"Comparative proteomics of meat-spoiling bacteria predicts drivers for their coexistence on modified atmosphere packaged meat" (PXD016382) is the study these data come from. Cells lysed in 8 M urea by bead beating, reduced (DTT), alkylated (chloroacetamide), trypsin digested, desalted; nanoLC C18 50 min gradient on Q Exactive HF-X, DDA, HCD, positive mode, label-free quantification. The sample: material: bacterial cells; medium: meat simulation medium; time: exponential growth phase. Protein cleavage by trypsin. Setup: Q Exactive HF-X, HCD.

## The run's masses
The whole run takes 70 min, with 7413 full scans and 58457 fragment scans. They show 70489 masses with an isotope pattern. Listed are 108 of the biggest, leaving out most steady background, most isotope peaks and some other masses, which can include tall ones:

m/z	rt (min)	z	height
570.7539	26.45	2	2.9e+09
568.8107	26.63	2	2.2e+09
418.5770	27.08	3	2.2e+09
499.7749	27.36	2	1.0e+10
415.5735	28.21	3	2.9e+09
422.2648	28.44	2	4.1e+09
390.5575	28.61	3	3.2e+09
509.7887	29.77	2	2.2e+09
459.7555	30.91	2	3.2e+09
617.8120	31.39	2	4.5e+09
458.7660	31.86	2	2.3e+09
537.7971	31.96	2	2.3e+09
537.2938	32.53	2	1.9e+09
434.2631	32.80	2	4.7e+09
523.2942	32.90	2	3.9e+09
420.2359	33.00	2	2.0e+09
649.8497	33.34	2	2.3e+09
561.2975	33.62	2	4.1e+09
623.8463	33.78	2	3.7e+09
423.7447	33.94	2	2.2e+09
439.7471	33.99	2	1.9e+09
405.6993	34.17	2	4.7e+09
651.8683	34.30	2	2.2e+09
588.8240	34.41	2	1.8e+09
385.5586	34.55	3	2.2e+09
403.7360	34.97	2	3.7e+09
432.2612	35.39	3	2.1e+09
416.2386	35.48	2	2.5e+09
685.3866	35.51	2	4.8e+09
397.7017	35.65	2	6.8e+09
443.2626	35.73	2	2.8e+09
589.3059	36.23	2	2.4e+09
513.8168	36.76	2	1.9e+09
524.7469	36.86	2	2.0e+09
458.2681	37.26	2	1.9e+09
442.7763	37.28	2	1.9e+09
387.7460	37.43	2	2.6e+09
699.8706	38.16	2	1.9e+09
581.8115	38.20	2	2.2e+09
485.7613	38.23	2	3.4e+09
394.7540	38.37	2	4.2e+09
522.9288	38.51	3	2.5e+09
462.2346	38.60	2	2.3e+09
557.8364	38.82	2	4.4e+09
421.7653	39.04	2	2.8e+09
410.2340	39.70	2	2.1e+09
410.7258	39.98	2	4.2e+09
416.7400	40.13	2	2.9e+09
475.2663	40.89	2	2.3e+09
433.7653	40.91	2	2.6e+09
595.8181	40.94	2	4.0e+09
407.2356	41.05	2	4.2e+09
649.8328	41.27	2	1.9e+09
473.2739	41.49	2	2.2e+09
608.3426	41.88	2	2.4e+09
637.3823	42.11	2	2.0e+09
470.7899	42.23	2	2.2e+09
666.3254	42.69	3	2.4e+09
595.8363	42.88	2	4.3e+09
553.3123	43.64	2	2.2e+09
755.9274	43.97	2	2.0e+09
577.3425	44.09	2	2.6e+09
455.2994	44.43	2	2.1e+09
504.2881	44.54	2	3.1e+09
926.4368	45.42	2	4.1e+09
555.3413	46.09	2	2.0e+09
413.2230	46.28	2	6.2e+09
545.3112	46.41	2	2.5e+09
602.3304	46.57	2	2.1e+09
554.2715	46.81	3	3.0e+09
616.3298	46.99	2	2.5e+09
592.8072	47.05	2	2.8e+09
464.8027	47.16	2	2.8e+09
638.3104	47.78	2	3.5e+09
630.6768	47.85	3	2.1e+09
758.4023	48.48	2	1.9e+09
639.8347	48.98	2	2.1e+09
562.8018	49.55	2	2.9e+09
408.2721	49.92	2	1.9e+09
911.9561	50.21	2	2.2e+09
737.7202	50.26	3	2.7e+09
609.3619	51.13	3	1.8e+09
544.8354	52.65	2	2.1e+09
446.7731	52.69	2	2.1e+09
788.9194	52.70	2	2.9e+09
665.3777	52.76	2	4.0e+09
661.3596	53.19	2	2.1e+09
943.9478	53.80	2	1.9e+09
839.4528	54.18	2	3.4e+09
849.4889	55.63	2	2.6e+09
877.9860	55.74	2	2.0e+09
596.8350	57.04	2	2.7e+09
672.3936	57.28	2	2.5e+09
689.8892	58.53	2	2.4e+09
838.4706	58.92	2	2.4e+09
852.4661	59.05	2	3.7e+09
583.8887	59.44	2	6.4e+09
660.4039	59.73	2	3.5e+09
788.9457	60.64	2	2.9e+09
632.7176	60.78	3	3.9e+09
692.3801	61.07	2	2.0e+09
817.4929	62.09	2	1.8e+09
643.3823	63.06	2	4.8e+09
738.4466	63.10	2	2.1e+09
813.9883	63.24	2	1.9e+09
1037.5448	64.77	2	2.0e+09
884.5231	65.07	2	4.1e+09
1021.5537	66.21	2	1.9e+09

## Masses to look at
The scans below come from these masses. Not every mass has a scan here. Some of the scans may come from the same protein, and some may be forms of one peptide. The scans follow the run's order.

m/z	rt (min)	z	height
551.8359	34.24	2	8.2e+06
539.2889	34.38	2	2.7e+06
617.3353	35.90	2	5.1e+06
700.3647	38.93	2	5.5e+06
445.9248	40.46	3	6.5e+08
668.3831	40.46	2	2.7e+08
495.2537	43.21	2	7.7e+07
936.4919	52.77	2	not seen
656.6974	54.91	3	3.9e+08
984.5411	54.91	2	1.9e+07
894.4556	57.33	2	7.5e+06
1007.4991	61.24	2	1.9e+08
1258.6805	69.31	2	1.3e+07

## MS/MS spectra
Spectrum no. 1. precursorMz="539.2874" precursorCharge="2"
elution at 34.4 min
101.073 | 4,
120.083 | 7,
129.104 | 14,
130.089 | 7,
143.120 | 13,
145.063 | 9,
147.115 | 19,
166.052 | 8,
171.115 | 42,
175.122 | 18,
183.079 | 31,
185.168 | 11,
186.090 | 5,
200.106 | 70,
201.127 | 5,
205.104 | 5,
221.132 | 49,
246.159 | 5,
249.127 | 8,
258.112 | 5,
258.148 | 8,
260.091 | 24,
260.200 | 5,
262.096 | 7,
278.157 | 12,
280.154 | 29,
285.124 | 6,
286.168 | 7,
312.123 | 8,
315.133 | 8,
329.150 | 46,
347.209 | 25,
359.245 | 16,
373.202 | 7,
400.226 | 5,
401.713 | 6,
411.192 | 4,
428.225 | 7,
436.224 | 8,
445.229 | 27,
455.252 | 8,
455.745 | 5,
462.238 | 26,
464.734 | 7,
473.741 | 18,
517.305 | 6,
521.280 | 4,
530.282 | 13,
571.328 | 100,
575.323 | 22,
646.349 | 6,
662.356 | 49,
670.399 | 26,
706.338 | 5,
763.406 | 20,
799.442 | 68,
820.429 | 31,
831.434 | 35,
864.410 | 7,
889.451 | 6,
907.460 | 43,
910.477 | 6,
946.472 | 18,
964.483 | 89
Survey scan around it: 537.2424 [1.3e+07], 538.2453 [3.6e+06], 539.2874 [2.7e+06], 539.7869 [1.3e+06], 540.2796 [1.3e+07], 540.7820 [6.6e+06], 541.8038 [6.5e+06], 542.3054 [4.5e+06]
Top candidate: IGSGTSLDTAR, high, 99%
Protein: L-lactate dehydrogenase (ldh, A0A2X0QQL6)
Identified fragments:
175.122	y1
246.159	y2
347.209	y3
462.238	y4
575.323	y5
662.356	y6
763.406	y7
820.429	y8
907.460	y9
964.483	y10
171.115	b2
258.148	b3
373.202	y7-H2O++
401.713	y8-H2O++
889.451	y9-H2O
445.229	y9-H2O++
946.472	y10-H2O
473.741	y10-H2O++
143.120	a2
530.282	precursor-H2O++

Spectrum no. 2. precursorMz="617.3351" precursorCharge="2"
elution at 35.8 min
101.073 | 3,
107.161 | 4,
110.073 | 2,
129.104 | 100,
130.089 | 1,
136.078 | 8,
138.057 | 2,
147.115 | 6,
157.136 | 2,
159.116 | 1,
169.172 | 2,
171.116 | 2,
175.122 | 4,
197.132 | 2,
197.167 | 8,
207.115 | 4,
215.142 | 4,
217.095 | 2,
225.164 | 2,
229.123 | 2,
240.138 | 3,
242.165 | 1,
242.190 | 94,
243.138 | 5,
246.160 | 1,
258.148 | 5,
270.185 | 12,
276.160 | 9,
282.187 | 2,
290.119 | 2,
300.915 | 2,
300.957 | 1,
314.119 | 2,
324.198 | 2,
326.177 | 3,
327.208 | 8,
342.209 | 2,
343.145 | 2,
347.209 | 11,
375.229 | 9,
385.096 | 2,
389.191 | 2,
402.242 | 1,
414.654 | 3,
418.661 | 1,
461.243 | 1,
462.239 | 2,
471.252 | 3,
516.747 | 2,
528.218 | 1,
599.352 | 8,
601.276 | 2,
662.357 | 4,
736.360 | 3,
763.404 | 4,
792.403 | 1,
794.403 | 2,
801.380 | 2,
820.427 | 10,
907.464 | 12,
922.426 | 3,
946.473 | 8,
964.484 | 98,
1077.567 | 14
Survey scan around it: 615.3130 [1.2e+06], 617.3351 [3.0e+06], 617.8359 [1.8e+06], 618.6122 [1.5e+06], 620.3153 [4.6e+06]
Compared with scan 1, this peptide measures about 156.10 Da heavier. Recurring here: scan 1's y2, y3, y4, y6, y7, y8, y9 and y10. Shifted by that mass: scan 1's b2 to 327.208 (b3 here).
Top candidate: (cam)-VIGSGTSLDTAR, fairly high, 85% / another sequence or form, very low, 15%
Protein: L-lactate dehydrogenase (ldh, A0A2X0QQL6)
Identified fragments:
175.122	y1
246.160	y2
347.209	y3
462.239	y4
662.357	y6
763.404	y7
820.427	y8
907.464	y9
964.484	y10
1077.567	y11
270.185	b2
327.208	b3
946.473	y10-H2O
129.104	a1
242.190	a2
171.116	internal IG
229.123	internal LD
240.138	internal IGS-H2O
258.148	internal IGS

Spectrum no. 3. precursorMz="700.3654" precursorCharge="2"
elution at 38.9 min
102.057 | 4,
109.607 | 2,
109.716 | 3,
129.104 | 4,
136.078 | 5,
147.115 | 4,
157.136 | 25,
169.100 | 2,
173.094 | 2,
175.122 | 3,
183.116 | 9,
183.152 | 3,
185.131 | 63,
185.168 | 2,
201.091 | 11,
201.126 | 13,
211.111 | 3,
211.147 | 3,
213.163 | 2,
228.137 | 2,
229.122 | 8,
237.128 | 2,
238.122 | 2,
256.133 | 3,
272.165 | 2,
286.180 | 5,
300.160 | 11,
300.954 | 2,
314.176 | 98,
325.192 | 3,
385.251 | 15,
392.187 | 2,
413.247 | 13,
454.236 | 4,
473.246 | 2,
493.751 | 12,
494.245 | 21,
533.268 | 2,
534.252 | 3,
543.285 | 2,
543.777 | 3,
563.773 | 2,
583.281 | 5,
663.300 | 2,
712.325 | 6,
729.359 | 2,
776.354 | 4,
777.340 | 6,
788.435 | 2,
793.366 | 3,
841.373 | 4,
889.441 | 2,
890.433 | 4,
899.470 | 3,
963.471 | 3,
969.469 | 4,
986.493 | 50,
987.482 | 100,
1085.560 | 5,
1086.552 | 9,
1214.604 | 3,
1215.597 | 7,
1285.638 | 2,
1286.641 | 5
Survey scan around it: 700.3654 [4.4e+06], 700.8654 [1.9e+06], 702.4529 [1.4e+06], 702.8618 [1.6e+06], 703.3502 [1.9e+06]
Top candidate: IAEVPLNEEEQ(deam)K, medium, 65% / IAEVPLN(deam)EEEQK, very low, 20% / another sequence or form, very low, 15%
Positional isomers that this scan does not fully resolve.
Protein: L-lactate dehydrogenase (ldh, A0A2X0QQL6)
Identified fragments under the best match:
147.115	y1
534.252	y4
663.300	y5
777.340	y6
890.433	y7
987.482	y8
494.245	y8++
1086.552	y9
543.777	y9++
1215.597	y10
1286.641	y11
185.131	b2
314.176	b3
413.247	b4
129.104	y1-H2O
969.469	y8-H2O
157.136	a2
286.180	a3
385.251	a4
173.094	internal AE-CO
183.152	internal PL-CO
201.091	internal AE
201.126	internal EV-CO
211.111	internal EV-H2O
211.147	internal PL
228.137	internal LN
229.122	internal EV
300.160	internal AEV
325.192	internal PLN
454.236	internal PLNE
583.281	internal PLNEE
712.325	internal PLNEEE
102.057	imm. E

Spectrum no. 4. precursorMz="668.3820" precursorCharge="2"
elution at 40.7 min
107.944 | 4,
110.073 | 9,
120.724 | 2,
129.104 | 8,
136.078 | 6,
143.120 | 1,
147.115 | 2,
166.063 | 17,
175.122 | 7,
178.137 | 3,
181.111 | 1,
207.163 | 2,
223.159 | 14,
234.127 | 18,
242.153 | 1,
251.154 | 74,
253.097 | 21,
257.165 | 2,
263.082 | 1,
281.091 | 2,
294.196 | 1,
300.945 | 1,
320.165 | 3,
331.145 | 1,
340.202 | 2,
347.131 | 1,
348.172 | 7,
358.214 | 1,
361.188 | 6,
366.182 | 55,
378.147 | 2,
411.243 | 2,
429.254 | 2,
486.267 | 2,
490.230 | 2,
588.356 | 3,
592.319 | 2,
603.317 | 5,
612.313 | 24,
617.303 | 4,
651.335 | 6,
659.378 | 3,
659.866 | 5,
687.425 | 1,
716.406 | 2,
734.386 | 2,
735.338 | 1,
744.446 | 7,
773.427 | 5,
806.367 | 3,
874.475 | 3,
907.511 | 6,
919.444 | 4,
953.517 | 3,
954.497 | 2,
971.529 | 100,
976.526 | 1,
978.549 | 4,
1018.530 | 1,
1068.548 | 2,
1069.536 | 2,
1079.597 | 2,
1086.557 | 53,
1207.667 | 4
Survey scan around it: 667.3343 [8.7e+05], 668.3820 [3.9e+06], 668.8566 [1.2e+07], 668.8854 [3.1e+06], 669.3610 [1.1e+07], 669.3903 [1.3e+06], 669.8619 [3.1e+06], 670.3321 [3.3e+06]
Top candidate: KGATAYGVASALAR, fairly high, 90%
Protein: L-lactate dehydrogenase (ldh, A0A2X0QQL6)
Identified fragments:
175.122	y1
588.356	y6
687.425	y7
744.446	y8
907.511	y9
978.549	y10
1079.597	y11
1207.667	y13
257.165	b3
358.214	b4
429.254	b5
592.319	b6
340.202	b4-H2O
411.243	b5-H2O
659.378	precursor-H2O++
659.866	precursor-NH3++
136.078	imm. Y

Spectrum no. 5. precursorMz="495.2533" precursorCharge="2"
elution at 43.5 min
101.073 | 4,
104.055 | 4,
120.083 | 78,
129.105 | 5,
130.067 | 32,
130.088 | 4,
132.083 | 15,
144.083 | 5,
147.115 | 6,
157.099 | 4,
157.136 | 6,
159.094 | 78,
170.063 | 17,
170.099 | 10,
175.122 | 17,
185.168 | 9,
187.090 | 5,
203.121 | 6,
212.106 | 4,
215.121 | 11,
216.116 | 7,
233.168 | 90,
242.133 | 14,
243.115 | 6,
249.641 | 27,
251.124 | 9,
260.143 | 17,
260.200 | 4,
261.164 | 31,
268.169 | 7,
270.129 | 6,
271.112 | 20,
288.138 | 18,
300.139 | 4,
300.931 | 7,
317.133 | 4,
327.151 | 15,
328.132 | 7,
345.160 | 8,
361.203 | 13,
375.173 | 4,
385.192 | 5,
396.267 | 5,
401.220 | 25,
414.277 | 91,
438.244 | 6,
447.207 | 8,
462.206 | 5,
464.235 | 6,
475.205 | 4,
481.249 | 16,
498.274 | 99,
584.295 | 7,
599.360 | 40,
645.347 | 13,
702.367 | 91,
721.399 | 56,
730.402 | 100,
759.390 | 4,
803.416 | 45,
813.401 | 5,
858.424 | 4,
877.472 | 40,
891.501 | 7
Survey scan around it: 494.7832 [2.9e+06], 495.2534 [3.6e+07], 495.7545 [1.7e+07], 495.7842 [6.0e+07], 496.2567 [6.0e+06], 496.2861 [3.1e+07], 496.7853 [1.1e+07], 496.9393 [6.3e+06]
Top candidate: WTGFPPER, high, 99%
Protein: L-lactate dehydrogenase (ldh, A0A2X0QQL6)
Identified fragments:
175.122	y1
401.220	y3
498.274	y4
249.641	y4++
645.347	y5
702.367	y6
803.416	y7
288.138	b2
345.160	b3
481.249	y4-NH3
270.129	b2-H2O
327.151	b3-H2O
260.143	a2
120.083	imm. F
159.094	imm. W

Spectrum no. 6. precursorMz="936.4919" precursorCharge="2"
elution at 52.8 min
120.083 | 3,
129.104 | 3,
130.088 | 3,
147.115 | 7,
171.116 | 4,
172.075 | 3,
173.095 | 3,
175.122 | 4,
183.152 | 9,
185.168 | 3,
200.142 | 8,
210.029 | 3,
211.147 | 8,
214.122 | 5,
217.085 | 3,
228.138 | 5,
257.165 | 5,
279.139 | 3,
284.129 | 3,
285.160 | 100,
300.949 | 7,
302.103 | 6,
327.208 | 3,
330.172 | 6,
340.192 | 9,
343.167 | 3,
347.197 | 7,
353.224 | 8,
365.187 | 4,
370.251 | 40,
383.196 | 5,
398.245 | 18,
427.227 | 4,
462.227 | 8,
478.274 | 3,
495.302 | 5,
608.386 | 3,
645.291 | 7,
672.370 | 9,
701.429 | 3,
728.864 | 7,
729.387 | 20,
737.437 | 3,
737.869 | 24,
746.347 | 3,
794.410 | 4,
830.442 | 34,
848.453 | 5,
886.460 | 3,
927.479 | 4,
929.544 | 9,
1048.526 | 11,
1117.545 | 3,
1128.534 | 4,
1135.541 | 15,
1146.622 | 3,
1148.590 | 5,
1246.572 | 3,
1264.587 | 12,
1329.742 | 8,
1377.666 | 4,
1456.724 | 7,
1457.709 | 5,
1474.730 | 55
Top candidate: IGNLPIESW(diox)TGPLDAEK, fairly high, 90%
Protein: L-lactate dehydrogenase (ldh, A0A2X0QQL6)
Identified fragments:
147.115	y1
347.197	y3
462.227	y4
672.370	y6
729.387	y7
830.442	y8
1135.541	y10
1264.587	y11
1377.666	y12
1474.730	y13
737.869	y13++
794.410	y14++
171.116	b2
285.160	b3
398.245	b4
495.302	b5
608.386	b6
737.437	b7
129.104	y1-H2O
130.088	y1-NH3
330.172	y3-NH3
1246.572	y11-H2O
1456.724	y13-H2O
1457.709	y13-NH3
728.864	y13-H2O++
478.274	b5-NH3
257.165	a3
370.251	a4
927.479	precursor-H2O++
172.075	internal GN
183.152	internal LP-CO
200.142	internal NL-CO
211.147	internal LP
217.085	internal ES
228.138	internal NL
340.192	internal PIE
383.196	internal GPLD
427.227	internal PIES
746.347	internal PIESW(diox)T

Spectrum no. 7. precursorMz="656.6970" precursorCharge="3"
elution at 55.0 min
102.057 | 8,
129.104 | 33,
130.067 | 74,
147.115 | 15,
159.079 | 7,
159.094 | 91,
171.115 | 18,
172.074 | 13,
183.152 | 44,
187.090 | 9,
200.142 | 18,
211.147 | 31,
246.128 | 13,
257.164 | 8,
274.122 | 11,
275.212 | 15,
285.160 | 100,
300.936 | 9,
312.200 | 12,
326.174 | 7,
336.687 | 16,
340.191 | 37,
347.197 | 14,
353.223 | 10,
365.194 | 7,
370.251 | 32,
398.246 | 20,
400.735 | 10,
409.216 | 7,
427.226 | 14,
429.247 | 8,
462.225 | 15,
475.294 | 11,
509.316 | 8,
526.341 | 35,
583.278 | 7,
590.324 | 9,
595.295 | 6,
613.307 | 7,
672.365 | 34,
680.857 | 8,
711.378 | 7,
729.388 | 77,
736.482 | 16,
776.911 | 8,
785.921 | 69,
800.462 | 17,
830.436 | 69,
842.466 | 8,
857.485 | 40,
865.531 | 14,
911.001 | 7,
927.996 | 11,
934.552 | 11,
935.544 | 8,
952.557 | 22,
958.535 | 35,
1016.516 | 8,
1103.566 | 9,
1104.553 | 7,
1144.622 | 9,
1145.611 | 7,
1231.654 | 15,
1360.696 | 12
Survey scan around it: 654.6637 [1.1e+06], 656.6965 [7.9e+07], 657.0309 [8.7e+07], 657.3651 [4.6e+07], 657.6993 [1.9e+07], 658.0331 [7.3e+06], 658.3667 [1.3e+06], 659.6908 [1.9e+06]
Compared with scan 6, the neutral mass is about 96.10 Da heavier. Shared peaks include scan 6's b2, b3, b4 and y1. Moved by the same mass, divided by the ion's charge: scan 6's y10 to 1231.654 (y11 here), y11 to 1360.696 (y12 here), y13++ to 785.921 (y14++ here), y14++ to 842.466 (y15++ here).
Top candidate: IGNLPIESWTGPLDAEKK, high, 99%
Protein: L-lactate dehydrogenase (ldh, A0A2X0QQL6)
Identified fragments:
147.115	y1
275.212	y2
475.294	y4
590.324	y5
800.462	y7
400.735	y7++
857.485	y8
429.247	y8++
958.535	y9
1144.622	y10
1231.654	y11
1360.696	y12
680.857	y12++
785.921	y14++
842.466	y15++
927.996	y17++
171.115	b2
285.160	b3
398.246	b4
129.104	y1-H2O
776.911	y14-H2O++
257.164	a3
370.251	a4
326.174	internal PLD
340.191	internal PIE
427.226	internal PIES
613.307	internal PIESW
102.057	imm. E
159.094	imm. W

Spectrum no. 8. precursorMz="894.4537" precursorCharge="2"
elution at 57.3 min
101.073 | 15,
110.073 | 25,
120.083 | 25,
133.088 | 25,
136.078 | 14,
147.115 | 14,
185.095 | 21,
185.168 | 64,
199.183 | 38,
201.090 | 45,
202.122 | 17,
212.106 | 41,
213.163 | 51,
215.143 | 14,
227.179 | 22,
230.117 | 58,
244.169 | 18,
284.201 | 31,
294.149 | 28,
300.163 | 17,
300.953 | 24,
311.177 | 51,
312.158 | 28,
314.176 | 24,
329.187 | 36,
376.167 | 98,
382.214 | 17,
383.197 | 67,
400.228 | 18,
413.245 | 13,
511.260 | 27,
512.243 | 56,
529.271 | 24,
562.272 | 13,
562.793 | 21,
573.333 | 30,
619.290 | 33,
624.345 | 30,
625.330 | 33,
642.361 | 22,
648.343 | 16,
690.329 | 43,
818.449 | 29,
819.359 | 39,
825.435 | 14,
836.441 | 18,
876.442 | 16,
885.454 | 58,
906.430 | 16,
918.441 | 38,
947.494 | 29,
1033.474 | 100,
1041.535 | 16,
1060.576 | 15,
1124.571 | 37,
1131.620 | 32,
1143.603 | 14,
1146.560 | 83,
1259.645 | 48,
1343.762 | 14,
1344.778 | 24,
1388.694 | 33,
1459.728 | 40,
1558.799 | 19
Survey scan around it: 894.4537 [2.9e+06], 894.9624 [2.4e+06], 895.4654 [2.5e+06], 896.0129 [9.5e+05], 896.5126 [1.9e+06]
Top candidate: QTVAELIDVEAGSVHGY, high, 99%
Protein: L-lactate dehydrogenase (ldh, A0A2X0QQL6)
Identified fragments:
376.167	y3
562.272	y5
619.290	y6
690.329	y7
918.441	y9
1033.474	y10
1146.560	y11
1259.645	y12
1388.694	y13
1459.728	y14
1558.799	y15
230.117	b2
329.187	b3
400.228	b4
529.271	b5
642.361	b6
212.106	b2-H2O
311.177	b3-H2O
312.158	b3-NH3
382.214	b4-H2O
383.197	b4-NH3
511.260	b5-H2O
512.243	b5-NH3
624.345	b6-H2O
625.330	b6-NH3
101.073	a1
202.122	a2
885.454	precursor-H2O++
199.183	internal LI-CO
201.090	internal AE
227.179	internal LI
314.176	internal AEL
413.245	internal VAEL
110.073	imm. H
136.078	imm. Y

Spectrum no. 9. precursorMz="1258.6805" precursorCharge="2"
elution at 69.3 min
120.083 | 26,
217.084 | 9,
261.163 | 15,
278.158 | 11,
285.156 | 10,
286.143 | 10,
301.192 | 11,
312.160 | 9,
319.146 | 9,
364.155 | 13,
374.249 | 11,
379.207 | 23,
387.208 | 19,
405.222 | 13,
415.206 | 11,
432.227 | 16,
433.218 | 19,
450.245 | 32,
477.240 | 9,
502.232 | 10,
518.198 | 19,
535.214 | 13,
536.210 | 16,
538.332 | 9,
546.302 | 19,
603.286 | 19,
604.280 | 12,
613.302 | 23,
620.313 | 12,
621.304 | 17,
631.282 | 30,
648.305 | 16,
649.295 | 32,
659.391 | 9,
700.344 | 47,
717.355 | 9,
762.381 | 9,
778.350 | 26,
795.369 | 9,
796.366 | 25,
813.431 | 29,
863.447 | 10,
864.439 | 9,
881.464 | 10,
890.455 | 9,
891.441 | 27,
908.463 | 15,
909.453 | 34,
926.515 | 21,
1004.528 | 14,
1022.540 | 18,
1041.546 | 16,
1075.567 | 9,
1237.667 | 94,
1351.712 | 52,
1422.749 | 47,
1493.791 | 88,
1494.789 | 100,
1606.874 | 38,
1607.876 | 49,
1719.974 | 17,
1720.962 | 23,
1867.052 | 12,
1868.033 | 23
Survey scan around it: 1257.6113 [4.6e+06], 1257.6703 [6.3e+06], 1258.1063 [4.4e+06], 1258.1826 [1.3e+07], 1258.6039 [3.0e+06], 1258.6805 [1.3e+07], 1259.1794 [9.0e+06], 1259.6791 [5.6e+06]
Top candidate: TDFN(deam)GIFLIAANPVDILSYATMK with an M+1 precursor, fairly high, 85% / another sequence or form, very low, 15%
Protein: L-lactate dehydrogenase (ldh, A0A2X0QQL6)
Identified fragments:
278.158	y2
379.207	y3
450.245	y4
700.344	y6
813.431	y7
926.515	y8
1041.546	y9
1237.667	y11
1351.712	y12
1422.749	y13
1493.791	y14
1606.874	y15
1719.974	y16
217.084	b2
364.155	b3
536.210	b5
649.295	b6
796.366	b7
909.453	b8
1022.540	b9
433.218	y4-NH3
518.198	b5-H2O
631.282	b6-H2O
778.350	b7-H2O
891.441	b8-H2O
1004.528	b9-H2O
1075.567	b10-H2O
261.163	internal IF
286.143	internal N(deam)GI
312.160	internal PVD
374.249	internal IFL
538.332	internal PVDIL
120.083	imm. F
1494.789	y14 isotope
1607.876	y15 isotope

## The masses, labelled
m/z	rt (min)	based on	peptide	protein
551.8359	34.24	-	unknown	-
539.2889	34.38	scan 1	IGSGTSLDTAR	ldh
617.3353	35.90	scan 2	(cam)-VIGSGTSLDTAR	ldh
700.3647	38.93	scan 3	IAEVPLNEEEQ(deam)K (site uncertain)	ldh
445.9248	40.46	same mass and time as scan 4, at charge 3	KGATAYGVASALAR	ldh
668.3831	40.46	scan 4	KGATAYGVASALAR	ldh
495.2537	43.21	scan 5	WTGFPPER	ldh
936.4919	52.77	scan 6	IGNLPIESW(diox)TGPLDAEK	ldh
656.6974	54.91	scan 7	IGNLPIESWTGPLDAEKK	ldh
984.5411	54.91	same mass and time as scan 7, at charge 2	IGNLPIESWTGPLDAEKK	ldh
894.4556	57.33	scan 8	QTVAELIDVEAGSVHGY	ldh
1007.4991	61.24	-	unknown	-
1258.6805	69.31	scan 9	TDFN(deam)GIFLIAANPVDILSYATMK with an M+1 precursor	ldh

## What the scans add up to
- Scans 1, 2, 3, 4, 5, 6, 7, 8 and 9: 9 peptides of L-lactate dehydrogenase (ldh, A0A2X0QQL6). These scans cover residues 114-156, 159-175, 193-210, 228-241 and 286-297 of its 321 residues.